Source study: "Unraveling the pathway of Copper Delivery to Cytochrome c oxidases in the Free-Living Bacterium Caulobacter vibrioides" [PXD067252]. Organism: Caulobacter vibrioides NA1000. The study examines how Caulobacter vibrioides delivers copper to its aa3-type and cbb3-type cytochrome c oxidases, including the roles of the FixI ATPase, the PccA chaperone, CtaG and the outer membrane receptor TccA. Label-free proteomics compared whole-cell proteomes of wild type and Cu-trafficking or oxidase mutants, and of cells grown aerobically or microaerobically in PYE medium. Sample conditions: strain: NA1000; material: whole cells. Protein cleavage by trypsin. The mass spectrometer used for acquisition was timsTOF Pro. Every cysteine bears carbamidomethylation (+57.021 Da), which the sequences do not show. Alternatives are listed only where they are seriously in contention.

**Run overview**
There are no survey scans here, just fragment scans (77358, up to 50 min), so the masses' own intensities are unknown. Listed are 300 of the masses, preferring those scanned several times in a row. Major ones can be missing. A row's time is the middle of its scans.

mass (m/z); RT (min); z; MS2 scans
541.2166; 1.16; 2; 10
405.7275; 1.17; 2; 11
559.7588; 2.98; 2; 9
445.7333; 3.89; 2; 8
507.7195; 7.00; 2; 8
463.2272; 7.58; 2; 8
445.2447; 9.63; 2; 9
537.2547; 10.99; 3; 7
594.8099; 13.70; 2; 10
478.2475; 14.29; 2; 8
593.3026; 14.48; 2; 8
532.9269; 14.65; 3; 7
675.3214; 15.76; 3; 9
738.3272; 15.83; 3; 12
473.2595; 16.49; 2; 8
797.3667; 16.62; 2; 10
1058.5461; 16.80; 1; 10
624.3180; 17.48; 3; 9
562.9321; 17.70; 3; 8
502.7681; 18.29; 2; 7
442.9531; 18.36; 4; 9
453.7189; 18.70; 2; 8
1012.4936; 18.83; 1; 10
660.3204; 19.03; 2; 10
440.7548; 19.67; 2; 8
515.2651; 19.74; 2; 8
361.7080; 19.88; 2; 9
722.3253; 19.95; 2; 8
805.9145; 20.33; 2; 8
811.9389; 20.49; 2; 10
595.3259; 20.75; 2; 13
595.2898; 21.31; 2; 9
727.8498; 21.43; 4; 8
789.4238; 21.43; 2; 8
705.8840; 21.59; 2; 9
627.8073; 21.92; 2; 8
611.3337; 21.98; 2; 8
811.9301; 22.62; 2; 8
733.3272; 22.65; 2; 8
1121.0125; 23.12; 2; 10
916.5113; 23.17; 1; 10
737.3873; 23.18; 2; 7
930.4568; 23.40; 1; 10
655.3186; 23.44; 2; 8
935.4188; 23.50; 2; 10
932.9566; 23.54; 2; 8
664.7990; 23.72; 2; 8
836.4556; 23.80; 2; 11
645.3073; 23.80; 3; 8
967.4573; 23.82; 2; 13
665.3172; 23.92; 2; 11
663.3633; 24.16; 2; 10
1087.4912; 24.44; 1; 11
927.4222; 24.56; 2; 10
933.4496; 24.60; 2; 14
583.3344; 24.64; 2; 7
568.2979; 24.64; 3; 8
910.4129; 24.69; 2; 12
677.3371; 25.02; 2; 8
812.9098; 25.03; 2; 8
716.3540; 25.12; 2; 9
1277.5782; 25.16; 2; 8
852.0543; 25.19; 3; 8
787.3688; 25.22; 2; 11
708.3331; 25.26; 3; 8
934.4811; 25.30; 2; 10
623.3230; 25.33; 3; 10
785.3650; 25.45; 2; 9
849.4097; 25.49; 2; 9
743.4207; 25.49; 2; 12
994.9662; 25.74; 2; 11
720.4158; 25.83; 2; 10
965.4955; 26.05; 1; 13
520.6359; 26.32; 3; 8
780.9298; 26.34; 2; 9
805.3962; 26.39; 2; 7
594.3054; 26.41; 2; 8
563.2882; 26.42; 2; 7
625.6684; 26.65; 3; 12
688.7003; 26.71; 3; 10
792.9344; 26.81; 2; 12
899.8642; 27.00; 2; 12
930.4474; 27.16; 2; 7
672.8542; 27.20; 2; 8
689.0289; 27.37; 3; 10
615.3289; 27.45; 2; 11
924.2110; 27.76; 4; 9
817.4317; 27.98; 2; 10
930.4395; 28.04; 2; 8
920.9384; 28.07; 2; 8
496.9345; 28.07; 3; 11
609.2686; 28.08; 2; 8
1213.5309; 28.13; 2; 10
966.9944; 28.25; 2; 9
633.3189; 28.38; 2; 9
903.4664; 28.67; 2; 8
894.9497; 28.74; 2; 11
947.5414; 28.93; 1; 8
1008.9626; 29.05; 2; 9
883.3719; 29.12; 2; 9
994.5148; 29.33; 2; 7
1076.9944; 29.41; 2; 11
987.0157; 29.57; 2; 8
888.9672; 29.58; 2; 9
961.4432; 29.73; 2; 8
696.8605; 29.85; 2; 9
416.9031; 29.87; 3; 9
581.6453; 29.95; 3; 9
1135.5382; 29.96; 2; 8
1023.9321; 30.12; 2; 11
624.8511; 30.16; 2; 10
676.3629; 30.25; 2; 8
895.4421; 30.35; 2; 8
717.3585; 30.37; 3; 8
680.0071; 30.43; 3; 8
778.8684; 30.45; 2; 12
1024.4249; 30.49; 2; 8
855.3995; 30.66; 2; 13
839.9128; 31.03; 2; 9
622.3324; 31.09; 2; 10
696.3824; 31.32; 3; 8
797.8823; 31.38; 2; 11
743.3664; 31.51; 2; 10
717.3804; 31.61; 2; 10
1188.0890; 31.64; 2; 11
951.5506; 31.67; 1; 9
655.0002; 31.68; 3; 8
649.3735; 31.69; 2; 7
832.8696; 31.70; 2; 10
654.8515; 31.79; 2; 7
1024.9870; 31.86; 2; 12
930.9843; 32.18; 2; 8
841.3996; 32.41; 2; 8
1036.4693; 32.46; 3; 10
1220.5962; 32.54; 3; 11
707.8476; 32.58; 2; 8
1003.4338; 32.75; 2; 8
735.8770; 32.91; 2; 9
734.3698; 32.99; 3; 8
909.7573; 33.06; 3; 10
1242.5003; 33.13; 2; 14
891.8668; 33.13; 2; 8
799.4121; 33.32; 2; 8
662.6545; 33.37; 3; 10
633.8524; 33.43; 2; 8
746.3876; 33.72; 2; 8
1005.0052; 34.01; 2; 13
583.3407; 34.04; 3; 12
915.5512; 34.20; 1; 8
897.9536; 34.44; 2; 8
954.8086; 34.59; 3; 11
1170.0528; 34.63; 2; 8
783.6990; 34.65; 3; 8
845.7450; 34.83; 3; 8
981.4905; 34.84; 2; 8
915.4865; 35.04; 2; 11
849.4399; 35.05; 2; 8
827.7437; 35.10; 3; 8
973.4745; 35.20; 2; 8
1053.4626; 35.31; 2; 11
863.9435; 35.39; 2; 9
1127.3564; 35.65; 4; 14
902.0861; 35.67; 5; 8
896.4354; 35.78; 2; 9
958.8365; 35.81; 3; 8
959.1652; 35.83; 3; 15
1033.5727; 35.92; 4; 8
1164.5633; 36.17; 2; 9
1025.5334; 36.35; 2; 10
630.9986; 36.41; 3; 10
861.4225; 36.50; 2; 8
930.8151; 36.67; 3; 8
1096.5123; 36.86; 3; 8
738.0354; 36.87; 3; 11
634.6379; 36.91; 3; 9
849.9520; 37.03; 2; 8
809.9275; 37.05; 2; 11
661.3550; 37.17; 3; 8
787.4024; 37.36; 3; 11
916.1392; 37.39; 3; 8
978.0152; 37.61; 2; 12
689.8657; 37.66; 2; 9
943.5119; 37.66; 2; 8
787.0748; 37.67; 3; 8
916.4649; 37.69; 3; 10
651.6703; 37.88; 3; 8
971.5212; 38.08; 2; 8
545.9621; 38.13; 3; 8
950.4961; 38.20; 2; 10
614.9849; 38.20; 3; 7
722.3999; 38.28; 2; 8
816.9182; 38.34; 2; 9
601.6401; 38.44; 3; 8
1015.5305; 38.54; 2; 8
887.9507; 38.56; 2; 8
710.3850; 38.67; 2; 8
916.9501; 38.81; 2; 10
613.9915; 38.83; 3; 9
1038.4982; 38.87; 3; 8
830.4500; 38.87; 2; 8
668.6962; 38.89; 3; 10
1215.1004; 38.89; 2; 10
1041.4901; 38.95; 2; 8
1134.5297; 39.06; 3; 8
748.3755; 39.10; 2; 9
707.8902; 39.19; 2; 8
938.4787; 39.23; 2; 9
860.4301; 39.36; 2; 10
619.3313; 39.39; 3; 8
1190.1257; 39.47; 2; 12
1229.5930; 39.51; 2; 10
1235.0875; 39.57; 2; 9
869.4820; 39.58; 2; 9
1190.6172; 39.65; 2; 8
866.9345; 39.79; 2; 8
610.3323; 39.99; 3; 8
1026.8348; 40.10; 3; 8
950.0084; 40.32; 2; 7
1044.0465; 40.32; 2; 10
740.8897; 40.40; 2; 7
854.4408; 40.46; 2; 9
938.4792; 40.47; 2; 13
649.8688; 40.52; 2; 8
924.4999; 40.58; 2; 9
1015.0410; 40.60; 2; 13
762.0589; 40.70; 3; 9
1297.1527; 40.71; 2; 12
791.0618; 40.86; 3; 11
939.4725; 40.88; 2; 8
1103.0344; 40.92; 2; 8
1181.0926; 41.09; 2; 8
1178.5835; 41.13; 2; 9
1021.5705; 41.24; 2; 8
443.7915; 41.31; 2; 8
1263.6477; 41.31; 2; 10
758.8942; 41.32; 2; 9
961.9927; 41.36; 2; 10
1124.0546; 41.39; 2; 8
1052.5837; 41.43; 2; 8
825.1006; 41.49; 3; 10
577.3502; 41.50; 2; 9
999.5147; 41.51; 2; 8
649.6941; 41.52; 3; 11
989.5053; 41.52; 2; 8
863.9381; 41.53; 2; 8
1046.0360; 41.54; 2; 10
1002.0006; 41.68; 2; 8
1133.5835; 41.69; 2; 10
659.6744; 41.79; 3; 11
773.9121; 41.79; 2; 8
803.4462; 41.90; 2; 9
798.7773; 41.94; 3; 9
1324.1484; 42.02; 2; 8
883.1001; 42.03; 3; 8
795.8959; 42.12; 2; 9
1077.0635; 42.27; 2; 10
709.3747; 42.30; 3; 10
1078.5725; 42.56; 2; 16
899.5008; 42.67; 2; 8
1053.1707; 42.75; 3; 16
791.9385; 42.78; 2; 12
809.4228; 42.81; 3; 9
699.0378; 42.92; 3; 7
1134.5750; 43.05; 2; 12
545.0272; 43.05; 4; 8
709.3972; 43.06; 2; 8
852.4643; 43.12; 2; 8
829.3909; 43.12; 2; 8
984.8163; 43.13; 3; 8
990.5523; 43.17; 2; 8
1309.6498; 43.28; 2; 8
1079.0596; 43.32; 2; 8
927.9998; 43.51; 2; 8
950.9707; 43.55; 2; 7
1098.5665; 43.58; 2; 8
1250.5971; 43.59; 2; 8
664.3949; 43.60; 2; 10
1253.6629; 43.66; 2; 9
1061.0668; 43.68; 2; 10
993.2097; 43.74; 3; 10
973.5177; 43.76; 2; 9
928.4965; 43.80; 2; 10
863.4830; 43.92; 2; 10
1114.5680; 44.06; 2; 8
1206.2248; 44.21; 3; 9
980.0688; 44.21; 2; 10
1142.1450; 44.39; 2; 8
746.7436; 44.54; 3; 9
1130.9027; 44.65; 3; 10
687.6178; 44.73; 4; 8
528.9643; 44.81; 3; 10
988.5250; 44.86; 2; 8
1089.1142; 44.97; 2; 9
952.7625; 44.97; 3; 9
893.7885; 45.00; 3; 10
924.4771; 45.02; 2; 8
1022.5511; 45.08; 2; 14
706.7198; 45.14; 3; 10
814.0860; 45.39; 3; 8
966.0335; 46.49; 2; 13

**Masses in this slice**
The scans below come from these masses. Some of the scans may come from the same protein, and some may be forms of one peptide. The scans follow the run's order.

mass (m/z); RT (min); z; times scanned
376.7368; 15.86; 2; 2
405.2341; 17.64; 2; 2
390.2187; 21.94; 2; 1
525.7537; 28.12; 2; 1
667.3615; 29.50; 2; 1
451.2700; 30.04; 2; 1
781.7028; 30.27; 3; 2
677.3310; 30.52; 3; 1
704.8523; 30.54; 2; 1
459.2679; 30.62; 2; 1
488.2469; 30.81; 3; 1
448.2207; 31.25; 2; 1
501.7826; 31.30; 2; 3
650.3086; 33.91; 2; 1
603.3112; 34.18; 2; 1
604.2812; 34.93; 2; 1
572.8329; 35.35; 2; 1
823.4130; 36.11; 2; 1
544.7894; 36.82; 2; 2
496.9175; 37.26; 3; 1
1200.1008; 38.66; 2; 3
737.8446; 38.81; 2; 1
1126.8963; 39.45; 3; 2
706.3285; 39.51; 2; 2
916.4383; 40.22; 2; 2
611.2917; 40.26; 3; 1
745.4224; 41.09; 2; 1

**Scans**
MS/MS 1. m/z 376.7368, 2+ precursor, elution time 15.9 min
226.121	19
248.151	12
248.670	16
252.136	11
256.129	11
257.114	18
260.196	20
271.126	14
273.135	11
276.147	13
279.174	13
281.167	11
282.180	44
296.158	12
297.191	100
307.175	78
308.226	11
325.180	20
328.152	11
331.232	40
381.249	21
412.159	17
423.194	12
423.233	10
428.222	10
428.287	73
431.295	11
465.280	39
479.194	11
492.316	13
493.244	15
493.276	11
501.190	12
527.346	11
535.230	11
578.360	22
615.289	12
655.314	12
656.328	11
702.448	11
Top candidate: none found

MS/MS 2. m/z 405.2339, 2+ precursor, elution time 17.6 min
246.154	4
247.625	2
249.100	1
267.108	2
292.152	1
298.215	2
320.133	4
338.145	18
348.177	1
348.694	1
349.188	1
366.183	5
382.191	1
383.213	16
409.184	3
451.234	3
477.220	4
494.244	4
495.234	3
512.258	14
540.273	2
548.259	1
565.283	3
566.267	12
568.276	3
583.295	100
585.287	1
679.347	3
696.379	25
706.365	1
Top candidate: LIAEHAR
How sure: 0.99
Source protein: Glutamate synthase [NADPH] large chain (gltB, A0A0H3CDU5)
Fragment annotation:
y2	246.154
y4-H2O++	247.625
EH-H2O internal	249.100
EH internal	267.108
y5++	292.152
b3	298.215
AEH-H2O internal	320.133
AEH internal	338.145
y6++	348.694
y3-NH3	366.183
y3	383.213
AEHA internal	409.184
IAEH internal	451.234
y4-H2O	494.244
y4-NH3	495.234
y4	512.258
y5-H2O	565.283
y5-NH3	566.267
y5	583.295
y6-NH3	679.347
y6	696.379

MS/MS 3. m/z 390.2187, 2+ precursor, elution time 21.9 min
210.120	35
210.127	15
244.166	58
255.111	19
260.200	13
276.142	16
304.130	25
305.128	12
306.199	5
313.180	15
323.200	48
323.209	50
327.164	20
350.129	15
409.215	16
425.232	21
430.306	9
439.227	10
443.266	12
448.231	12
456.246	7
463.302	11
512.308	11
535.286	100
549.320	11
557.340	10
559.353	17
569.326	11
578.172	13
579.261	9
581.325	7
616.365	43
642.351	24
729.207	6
Top candidate: YGEAVLK
How sure: 0.90
Source protein: DNA helicase RecQ (CCNA_03578, A0A0H3CDG4)
Fragment annotation:
y2	260.200
b3	350.129
y4	430.306
y5	559.353
y6	616.365

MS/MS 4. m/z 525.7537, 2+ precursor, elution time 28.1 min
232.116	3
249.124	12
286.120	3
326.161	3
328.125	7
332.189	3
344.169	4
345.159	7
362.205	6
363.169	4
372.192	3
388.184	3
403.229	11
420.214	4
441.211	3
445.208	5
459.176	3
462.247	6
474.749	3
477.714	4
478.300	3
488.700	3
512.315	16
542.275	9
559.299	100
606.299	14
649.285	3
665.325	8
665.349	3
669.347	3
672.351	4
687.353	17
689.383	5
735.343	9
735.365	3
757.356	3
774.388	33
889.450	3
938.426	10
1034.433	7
Top candidate: EFSQPTWR
How sure: 0.99
Source protein: DNA helicase RecQ (CCNA_03578, A0A0H3CDG4)
Fragment annotation:
a2	249.124
y2-NH3	344.169
FSQ internal	363.169
y3	462.247
y4-NH3	542.275
y4	559.299
y5-H2O	669.347
y5	687.353
y6-NH3	757.356
y6	774.388

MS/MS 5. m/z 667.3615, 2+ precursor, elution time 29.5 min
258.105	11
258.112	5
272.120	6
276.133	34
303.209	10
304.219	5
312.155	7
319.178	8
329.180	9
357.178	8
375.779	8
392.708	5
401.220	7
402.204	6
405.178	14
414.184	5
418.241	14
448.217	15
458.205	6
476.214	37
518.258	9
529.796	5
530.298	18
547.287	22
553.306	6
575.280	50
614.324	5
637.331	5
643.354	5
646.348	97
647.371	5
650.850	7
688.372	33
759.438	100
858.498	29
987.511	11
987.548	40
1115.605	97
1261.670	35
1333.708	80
Top candidate: AFGAEVIVEDRK
How sure: 0.99
Source protein: 3-phosphoshikimate 1-carboxyvinyltransferase (aroA, B8H6A8)
Fragment annotation:
b3	276.133
y2	303.209
GAEV internal	357.178
y3-NH3	401.220
FGAE internal	405.178
y3	418.241
a5	448.217
b5-H2O	458.205
b5	476.214
y9++	529.796
y4	547.287
b6	575.280
y5	646.348
b7	688.372
y6	759.438
y7	858.498
y8	987.548
y10	1115.605
parent	1333.708

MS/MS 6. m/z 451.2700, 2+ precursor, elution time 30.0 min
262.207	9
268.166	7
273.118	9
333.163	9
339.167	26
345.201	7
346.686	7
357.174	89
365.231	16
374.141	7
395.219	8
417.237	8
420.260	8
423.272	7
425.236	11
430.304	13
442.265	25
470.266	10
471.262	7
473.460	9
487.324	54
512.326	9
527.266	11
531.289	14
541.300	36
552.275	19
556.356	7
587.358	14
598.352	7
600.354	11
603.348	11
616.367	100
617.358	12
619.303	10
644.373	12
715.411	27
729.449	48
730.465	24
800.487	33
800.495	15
Top candidate: TAIEGGLLK
How sure: 0.99
Source protein: Glutamate synthase [NADPH] large chain (gltB, A0A0H3CDU5)
Fragment annotation:
b3-H2O	268.166
y7++	365.231
y4	430.304
parent-H2O++	442.265
y5	487.324
y6-H2O	598.352
y6	616.367
y7	729.449
y8	800.487

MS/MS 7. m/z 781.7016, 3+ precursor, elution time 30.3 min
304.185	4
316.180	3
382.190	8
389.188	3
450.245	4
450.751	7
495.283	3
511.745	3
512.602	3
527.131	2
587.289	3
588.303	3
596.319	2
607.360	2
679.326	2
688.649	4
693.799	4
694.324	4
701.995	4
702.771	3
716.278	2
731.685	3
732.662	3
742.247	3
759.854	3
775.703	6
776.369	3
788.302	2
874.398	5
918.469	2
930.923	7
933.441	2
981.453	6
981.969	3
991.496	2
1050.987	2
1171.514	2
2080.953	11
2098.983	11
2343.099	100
Top candidate: LMHTLQTACDTGDYELYRR
How sure: 0.90
Source protein: Glutamate synthase [NADPH] large chain (gltB, A0A0H3CDU5)
Fragment annotation:
y4++	304.185
b3	382.190
y6++	450.245
b5	596.319
y4	607.360
parent-H2O+++	775.703
y14++	874.398
y15++	930.923
y16++	981.453
b10	1171.514
y17-H2O	2080.953
y17	2098.983

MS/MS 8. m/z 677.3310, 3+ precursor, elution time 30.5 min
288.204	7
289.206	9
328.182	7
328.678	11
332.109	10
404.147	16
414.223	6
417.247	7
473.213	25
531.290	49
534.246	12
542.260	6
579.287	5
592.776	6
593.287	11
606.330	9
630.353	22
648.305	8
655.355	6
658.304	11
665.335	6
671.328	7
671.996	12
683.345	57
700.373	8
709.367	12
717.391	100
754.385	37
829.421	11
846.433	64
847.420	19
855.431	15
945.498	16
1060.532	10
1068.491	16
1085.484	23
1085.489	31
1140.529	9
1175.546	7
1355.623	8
Top candidate: SDRNPIATDDVESVNEIR
How sure: 0.99
Source protein: Glutamate synthase [NADPH] large chain (gltB, A0A0H3CDU5)
Fragment annotation:
y2	288.204
TDD internal	332.109
y3	417.247
b4	473.213
y4	531.290
b10-H2O++	534.246
y10-H2O++	579.287
b11++	592.776
y5	630.353
b12-H2O++	648.305
a6	655.355
b6-H2O	665.335
parent-H2O+++	671.328
b6	683.345
y6-NH3	700.373
y6	717.391
b7	754.385
y7-NH3	829.421
y7	846.433
b8	855.431
y8	945.498
y9	1060.532
b10	1085.484
y10	1175.546

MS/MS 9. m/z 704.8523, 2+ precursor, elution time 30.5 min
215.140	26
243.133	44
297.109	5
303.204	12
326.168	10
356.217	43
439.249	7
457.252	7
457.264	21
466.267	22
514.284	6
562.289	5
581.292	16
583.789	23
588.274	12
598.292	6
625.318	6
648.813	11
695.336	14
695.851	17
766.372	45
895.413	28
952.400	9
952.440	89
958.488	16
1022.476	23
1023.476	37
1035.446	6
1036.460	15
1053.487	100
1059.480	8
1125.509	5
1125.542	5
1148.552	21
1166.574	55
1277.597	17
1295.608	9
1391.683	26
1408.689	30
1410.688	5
Top candidate: IELTGEANDYVGK
How sure: 0.99
Source protein: Glutamate synthase [NADPH] large chain (gltB, A0A0H3CDU5)
Fragment annotation:
a2	215.140
b2	243.133
y3	303.204
b3	356.217
b4-H2O	439.249
b4	457.264
y4	466.267
b5	514.284
y5	581.292
y11++	583.789
b6-H2O	625.318
y6	695.336
parent-H2O++	695.851
y7	766.372
y8	895.413
y9	952.440
y10-NH3	1036.460
y10	1053.487
y11-H2O	1148.552
y11	1166.574
y12-H2O	1277.597
y12	1295.608
parent	1408.689

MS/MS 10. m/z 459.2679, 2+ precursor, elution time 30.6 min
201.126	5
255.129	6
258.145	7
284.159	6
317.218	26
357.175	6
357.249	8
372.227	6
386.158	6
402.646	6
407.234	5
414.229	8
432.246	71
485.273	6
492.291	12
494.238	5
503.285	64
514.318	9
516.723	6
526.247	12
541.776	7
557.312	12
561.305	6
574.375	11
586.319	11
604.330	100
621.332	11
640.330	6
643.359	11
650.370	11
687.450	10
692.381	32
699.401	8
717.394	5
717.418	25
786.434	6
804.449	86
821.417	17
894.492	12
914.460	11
Top candidate: ISLTAN[Deamidated]GLK
How sure: 0.99
Source protein: 3-phosphoshikimate 1-carboxyvinyltransferase (aroA, B8H6A8)
Fragment annotation:
b2	201.126
y3	317.218
AN[Deamidated]GL internal	357.175
y4	432.246
y5	503.285
y6-H2O	586.319
y6	604.330
b7-H2O	640.330
y7-H2O	699.401
y7	717.418
y8-H2O	786.434
y8	804.449

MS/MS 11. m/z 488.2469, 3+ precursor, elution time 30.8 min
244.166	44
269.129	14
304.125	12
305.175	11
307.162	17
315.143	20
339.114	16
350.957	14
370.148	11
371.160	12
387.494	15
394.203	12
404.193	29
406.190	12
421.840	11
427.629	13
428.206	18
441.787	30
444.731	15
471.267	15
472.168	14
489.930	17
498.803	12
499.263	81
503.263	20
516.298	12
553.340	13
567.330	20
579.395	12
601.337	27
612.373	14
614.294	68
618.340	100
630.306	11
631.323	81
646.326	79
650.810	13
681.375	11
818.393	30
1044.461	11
Top candidate: VRDQFWQVCPK
How sure: 0.99
Source protein: Glutamate synthase [NADPH] large chain (gltB, A0A0H3CDU5)
Fragment annotation:
y2	244.166
WQ internal	315.143
y3	404.193
a4	471.267
b4	499.263
y4	503.263
y5-NH3	614.294
y5	631.323
b5	646.326

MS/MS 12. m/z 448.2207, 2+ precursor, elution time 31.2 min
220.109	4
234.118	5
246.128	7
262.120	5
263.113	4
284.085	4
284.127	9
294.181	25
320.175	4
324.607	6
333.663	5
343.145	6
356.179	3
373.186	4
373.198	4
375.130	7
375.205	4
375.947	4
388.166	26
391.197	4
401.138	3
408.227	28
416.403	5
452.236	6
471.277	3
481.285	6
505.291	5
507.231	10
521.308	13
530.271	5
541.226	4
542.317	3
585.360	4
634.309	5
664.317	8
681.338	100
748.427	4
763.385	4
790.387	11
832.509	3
Top candidate: DVCINFK
How sure: 0.98
Source protein: Glutamate synthase [NADPH] large chain (gltB, A0A0H3CDU5)
Fragment annotation:
NF internal	262.120
y2	294.181
b3	375.130
INF internal	375.205
CIN internal	388.166
y3-NH3	391.197
y3	408.227
y4	521.308
y5-NH3	664.317
y5	681.338
y6-NH3	763.385

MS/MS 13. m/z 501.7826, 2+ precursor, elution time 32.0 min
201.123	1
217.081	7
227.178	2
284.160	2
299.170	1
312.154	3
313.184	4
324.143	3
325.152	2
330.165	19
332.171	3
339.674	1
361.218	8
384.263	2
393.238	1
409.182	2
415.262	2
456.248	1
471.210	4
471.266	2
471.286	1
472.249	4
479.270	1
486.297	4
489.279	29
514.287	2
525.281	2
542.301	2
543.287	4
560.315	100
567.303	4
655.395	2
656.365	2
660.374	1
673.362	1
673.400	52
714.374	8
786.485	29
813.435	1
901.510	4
Top candidate: TDLLAQVSR
How sure: 0.99
Source protein: Glutamate synthase [NADPH] large chain (gltB, A0A0H3CDU5)
Fragment annotation:
b2	217.081
LL internal	227.178
AQV internal	299.170
b3-H2O	312.154
LAQ internal	313.184
b3	330.165
y3	361.218
y4-H2O	471.266
y4-NH3	472.249
y4	489.279
b5	514.287
y5-H2O	542.301
y5-NH3	543.287
y5	560.315
y6-H2O	655.395
y6-NH3	656.365
y6	673.400
y7	786.485
y8	901.510

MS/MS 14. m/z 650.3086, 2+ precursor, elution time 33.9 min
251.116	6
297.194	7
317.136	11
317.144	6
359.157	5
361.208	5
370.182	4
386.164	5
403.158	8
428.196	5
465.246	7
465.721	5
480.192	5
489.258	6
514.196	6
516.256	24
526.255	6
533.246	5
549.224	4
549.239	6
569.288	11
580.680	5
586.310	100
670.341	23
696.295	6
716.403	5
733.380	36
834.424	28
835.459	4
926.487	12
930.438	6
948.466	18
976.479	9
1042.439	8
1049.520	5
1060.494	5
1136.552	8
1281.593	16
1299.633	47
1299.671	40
Top candidate: YSTNTFPQWR
How sure: 0.99
Source protein: Glutamate synthase [NADPH] large chain (gltB, A0A0H3CDU5)
Fragment annotation:
TNT internal	317.144
y3	489.258
y8-H2O++	516.256
y4-NH3	569.288
y4	586.310
b6-H2O	696.295
y5	733.380
y6	834.424
y7	948.466
y8	1049.520
y9	1136.552

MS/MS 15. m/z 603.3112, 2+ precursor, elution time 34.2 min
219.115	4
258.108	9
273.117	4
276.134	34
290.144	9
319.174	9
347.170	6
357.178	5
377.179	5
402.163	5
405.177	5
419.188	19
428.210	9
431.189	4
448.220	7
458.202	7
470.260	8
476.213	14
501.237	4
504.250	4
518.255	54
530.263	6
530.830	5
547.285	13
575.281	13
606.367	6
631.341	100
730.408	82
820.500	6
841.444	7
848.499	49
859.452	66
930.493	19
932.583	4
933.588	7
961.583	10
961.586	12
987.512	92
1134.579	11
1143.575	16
Compared with scan 5, this peptide measures about 128.10 Da lighter. The peaks in common include that scan's b3, b5 and b6. Moved by the same mass: that scan's y3 to 290.144 (y2 here), y4 to 419.188 (y3 here), y5 to 518.255 (y4 here), y6 to 631.341 (y5 here), y7 to 730.408 (y6 here).
Top candidate: AFGAEVIVEDR
How sure: 0.99
Source protein: 3-phosphoshikimate 1-carboxyvinyltransferase (aroA, B8H6A8)
Fragment annotation:
b2	219.115
GAE internal	258.108
y2-NH3	273.117
b3	276.134
y2	290.144
a4	319.174
b4	347.170
GAEV internal	357.178
y3-NH3	402.163
FGAE internal	405.177
y3	419.188
a5	448.220
b5-H2O	458.202
b5	476.213
y4	518.255
a6	547.285
b6	575.281
y5	631.341
y6	730.408
y7-H2O	841.444
y7	859.452
y8	930.493
y9	987.512
y10	1134.579

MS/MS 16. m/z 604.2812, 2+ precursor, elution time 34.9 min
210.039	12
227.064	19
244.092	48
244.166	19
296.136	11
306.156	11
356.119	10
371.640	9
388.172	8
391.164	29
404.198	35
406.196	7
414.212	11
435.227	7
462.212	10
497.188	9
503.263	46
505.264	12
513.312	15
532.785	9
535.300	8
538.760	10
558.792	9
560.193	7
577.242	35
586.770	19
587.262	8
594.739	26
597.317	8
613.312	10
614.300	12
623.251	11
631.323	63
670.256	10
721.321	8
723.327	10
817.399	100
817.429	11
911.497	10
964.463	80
Relative to scan 11, this peptide measures about 255.17 Da lighter. Shared peaks include scan 11's y2, y3, y4 and y5. Moved by the same mass: scan 11's b4 to 244.092 (b2 here), b5 to 391.164 (b3 here).
Top candidate: DQFWQVCPK
How sure: 0.99
Source protein: Glutamate synthase [NADPH] large chain (gltB, A0A0H3CDU5)
Fragment annotation:
b2-NH3	227.064
b2	244.092
y2	244.166
b3	391.164
y3	404.198
WQV internal	414.212
QFW internal	462.212
y4	503.263
b4	577.242
y5-NH3	614.300
y5	631.323
y6	817.399
y7	964.463

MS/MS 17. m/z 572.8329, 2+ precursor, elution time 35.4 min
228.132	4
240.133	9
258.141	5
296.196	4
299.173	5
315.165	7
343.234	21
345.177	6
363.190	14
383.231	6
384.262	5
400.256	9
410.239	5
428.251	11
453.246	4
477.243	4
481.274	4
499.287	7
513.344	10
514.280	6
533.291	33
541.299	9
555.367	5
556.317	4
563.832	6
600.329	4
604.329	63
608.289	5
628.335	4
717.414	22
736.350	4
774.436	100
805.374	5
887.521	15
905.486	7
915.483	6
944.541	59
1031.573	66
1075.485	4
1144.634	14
Top candidate: ISGIGLAGIESK
How sure: 0.99
Source protein: Glutamate synthase [NADPH] large chain (gltB, A0A0H3CDU5)
Fragment annotation:
GIG internal	228.132
b3-H2O	240.133
b3	258.141
GLAG internal	299.173
SGIG internal	315.165
y3-H2O	345.177
y3	363.190
a5	400.256
b5-H2O	410.239
b5	428.251
y5	533.291
parent-H2O++	563.832
y6	604.329
y7	717.414
y8	774.436
y9	887.521
y10	944.541
y11	1031.573

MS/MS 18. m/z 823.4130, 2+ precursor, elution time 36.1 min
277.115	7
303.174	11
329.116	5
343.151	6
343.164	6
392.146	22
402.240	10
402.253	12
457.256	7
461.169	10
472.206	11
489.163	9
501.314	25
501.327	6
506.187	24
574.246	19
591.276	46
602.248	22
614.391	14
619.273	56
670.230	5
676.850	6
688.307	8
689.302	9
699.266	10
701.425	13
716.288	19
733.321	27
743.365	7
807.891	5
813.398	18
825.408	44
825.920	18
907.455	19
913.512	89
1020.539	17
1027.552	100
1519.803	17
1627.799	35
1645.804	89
Top candidate: FEDNINPDSIVVQR
How sure: 0.99
Source protein: Glutamate synthase [NADPH] large chain (gltB, A0A0H3CDU5)
Fragment annotation:
b2	277.115
y2	303.174
b3	392.146
y3	402.240
y8++	457.256
EDNI internal	472.206
b4-NH3	489.163
y4	501.314
b4	506.187
a5	591.276
b5-NH3	602.248
y5	614.391
b5	619.273
y12-NH3++	676.850
y6	701.425
b6-NH3	716.288
b6	733.321
y8	913.512
y9	1027.552

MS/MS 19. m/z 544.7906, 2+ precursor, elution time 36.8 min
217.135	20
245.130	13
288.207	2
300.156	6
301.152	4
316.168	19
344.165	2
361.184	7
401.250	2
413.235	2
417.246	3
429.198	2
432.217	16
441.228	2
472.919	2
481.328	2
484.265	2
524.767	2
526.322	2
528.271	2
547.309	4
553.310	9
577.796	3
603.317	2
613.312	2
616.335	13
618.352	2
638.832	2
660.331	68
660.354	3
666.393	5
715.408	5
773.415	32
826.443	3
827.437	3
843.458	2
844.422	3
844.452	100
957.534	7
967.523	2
Top candidate: MIAIDLAEGR
How sure: 0.50
Lower-ranked matches: MLAIDLAEGR (prob. 0.50)
Source protein: Glutamate synthase [NADPH] large chain (gltB, A0A0H3CDU5)
Fragment annotation, assuming the first:
a2	217.135
b2	245.130
AID internal	300.156
b3	316.168
y3	361.184
DLAE internal	429.198
y4	432.217
y5-NH3	528.271
y6	660.331
y7	773.415
y8-H2O	826.443
y8	844.452
y9	957.534

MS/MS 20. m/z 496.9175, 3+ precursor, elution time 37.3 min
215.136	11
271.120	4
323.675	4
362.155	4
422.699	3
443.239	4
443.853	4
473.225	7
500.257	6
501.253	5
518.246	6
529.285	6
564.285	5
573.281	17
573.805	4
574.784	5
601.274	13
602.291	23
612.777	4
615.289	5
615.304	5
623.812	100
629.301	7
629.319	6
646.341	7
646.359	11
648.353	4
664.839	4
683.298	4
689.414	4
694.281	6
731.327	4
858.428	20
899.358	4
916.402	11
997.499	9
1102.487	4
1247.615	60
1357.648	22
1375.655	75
Top candidate: LETMRPDWWVR
How sure: 0.99
Source protein: 4-diphosphocytidyl-2-C-methyl-D-erythritol kinase (ispE, B8H510)
Fragment annotation:
a2	215.136
y4++	323.675
y3-NH3	443.239
y8-H2O++	564.285
y8++	573.281
y9-NH3++	615.304
y9++	623.812
y4-NH3	629.319
y4	646.341
y6	858.428
y7-NH3	997.499
y10-H2O	1357.648
y10	1375.655

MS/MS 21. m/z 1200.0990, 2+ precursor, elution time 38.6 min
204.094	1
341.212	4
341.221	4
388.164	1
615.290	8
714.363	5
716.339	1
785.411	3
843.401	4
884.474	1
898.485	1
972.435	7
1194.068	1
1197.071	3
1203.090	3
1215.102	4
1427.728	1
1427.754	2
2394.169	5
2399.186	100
Top candidate: ACGVQVVEEPEGFIVTGTGQPPK
How sure: 0.90
Source protein: 3-phosphoshikimate 1-carboxyvinyltransferase (aroA, B8H6A8)
Fragment annotation:
y3	341.221
b4	388.164
b6	615.290
b7	714.363
y8	785.411
b8	843.401
y9	884.474
b9	972.435
y14	1427.754
parent	2399.186

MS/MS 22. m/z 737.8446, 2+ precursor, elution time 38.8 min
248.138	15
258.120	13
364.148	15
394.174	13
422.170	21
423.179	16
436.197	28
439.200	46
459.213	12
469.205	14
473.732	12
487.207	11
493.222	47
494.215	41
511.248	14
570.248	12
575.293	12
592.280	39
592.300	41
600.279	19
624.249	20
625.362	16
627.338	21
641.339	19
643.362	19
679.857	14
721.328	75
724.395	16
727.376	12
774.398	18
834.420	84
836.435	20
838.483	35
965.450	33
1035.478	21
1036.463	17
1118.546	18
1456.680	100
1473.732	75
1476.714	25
Top candidate: QFYAMLEGVTCR
How sure: 0.99
Source protein: DNA helicase RecQ (CCNA_03578, A0A0H3CDG4)
Fragment annotation:
a2	248.138
b2-H2O	258.120
b3-NH3	422.170
y3	436.197
b3	439.200
y5	592.280
y10++	600.279
b5-NH3	624.249
y6	721.328
y7	834.420
y8	965.450

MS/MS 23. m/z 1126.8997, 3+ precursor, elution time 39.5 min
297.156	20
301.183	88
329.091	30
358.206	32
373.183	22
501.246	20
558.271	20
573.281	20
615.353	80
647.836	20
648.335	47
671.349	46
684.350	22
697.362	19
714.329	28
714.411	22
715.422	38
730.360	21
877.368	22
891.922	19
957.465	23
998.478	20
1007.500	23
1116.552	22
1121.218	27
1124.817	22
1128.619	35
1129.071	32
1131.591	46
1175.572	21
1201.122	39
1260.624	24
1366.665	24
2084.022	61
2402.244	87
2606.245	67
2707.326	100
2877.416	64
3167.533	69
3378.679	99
Top candidate: no confident match

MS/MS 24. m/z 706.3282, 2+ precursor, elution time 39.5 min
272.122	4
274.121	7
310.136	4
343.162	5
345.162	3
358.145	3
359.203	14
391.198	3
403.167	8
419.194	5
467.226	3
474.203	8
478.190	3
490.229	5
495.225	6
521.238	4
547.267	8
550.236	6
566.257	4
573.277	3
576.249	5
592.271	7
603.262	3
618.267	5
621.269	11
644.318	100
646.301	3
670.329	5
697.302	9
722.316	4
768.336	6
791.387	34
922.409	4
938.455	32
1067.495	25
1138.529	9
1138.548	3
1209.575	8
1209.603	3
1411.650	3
Top candidate: AMAAEFFPGMPSR
How sure: 0.99
Source protein: Glutamate synthase [NADPH] large chain (gltB, A0A0H3CDU5)
Fragment annotation:
AAE internal	272.122
b3	274.121
b4	345.162
y3	359.203
MAAE internal	403.167
AAEF internal	419.194
b5	474.203
AEFF internal	495.225
EFFP internal	521.238
y5	547.267
b6-H2O	603.262
b6	621.269
y6	644.318
b7	768.336
y7	791.387
b9	922.409
y8	938.455
y9	1067.495
y10	1138.529
y11	1209.575
parent	1411.650

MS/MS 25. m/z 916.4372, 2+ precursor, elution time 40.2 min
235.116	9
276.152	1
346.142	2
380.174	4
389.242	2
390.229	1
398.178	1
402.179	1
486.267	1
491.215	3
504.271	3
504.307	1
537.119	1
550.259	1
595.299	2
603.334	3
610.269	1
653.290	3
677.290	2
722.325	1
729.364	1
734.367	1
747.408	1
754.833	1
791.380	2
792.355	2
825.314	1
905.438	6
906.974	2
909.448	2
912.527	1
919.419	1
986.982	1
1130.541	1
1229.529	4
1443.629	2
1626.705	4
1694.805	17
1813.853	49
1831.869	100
Top candidate: HPYTEWLGNMVDLEK
How sure: 0.99
Source protein: Glutamate synthase [NADPH] large chain (gltB, A0A0H3CDU5)
Fragment annotation:
b2	235.116
y2	276.152
MVD internal	346.142
b3-H2O	380.174
y3	389.242
b3	398.178
GNMV internal	402.179
PYTE internal	491.215
y4	504.271
y5	603.334
b5-H2O	610.269
PYTEW internal	677.290
b12++	722.325
y6	734.367
y8	905.438
b10	1229.529
b12	1443.629
y14	1694.805
parent	1831.869

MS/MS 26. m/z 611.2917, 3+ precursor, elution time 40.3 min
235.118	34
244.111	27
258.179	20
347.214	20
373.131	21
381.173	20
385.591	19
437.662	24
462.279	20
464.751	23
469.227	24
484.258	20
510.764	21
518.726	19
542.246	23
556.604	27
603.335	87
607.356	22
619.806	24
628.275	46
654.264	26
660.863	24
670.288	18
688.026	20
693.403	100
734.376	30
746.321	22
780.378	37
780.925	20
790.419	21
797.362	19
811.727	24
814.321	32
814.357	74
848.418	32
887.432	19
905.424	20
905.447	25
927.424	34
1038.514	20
The same neutral mass as scan 25, in a different charge state and at about the same time. The peaks in common include scan 25's b2, y5, y6 and y8.
Top candidate: HPYTEWLGNMVDLEK
How sure: 0.99
Source protein: Glutamate synthase [NADPH] large chain (gltB, A0A0H3CDU5)
Fragment annotation:
b2	235.118
y5	603.335
b5	628.275
y6	734.376
b6	814.357
y7	848.418
y8-H2O	887.432
y8	905.447
b7	927.424

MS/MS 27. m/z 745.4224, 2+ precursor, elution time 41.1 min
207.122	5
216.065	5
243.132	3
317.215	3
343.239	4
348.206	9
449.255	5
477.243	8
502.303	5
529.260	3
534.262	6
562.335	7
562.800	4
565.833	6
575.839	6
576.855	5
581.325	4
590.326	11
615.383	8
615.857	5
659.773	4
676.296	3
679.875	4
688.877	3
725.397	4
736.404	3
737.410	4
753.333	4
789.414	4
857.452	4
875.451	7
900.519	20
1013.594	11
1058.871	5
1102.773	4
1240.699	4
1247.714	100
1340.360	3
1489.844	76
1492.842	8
Top candidate: LEPHIGEVLDVLR
How sure: 0.99
Source protein: 4-diphosphocytidyl-2-C-methyl-D-erythritol kinase (ispE, B8H510)
Fragment annotation:
b2	243.132
b4	477.243
y4	502.303
PHIGE internal	534.262
a5	562.335
y10++	575.839
b5	590.326
y5	615.383
y11-NH3++	615.857
y12-H2O++	679.875
y12++	688.877
parent-H2O++	736.404
b8-H2O	857.452
b8	875.451
y8	900.519
y9	1013.594
y11	1247.714

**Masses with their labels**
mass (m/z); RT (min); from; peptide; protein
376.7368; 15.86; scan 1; unlabelled; -
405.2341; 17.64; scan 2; LIAEHAR; gltB
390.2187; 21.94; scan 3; YGEAVLK; DNA helicase RecQ (A0A0H3CDG4)
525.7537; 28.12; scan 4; EFSQPTWR; DNA helicase RecQ (A0A0H3CDG4)
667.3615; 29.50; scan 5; AFGAEVIVEDRK; aroA
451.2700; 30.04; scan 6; TAIEGGLLK; gltB
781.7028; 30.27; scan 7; LMHTLQTACDTGDYELYRR; gltB
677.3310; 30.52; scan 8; SDRNPIATDDVESVNEIR; gltB
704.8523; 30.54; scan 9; IELTGEANDYVGK; gltB
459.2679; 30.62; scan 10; ISLTAN[Deamidated]GLK; aroA
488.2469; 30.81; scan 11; VRDQFWQVCPK; gltB
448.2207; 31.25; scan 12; DVCINFK; gltB
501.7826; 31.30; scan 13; TDLLAQVSR; gltB
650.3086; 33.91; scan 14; YSTNTFPQWR; gltB
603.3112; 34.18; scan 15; AFGAEVIVEDR; aroA
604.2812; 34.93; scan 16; DQFWQVCPK; gltB
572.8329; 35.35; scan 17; ISGIGLAGIESK; gltB
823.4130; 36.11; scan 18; FEDNINPDSIVVQR; gltB
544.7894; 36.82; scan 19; MIAIDLAEGR (I or L uncertain); gltB
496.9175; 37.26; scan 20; LETMRPDWWVR; ispE
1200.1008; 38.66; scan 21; ACGVQVVEEPEGFIVTGTGQPPK; aroA
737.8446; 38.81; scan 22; QFYAMLEGVTCR; DNA helicase RecQ (A0A0H3CDG4)
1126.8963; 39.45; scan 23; unlabelled; -
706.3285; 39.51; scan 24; AMAAEFFPGMPSR; gltB
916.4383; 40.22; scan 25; HPYTEWLGNMVDLEK; gltB
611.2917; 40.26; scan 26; HPYTEWLGNMVDLEK; gltB
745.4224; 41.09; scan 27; LEPHIGEVLDVLR; ispE

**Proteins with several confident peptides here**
- Scans 2, 6, 7, 8, 9, 11, 12, 13, 14, 16, 17, 18, 19, 24, 25 and 26: 15 peptides of Glutamate synthase [NADPH] large chain (gltB, A0A0H3CDU5). These scans cover residues 240-249, 417-426, 441-455, 720-735, 762-786, 823-841, 862-879, 1194-1202, 1315-1327, 1429-1442, 1455-1461 and 1478-1488 of its 1508 residues.
- Scans 3, 4 and 22: 3 peptides of DNA helicase RecQ (CCNA_03578, A0A0H3CDG4). These scans cover residues 372-383, 463-470 and 604-610 of its 615 residues.
- Scans 5, 10, 15 and 21: 4 peptides of 3-phosphoshikimate 1-carboxyvinyltransferase (aroA, B8H6A8). These scans cover residues 203-214 and 355-386 of its 443 residues.
- Scans 20 and 27: 2 peptides of 4-diphosphocytidyl-2-C-methyl-D-erythritol kinase (ispE, B8H510). These scans cover residues 229-241 and 275-285 of its 290 residues.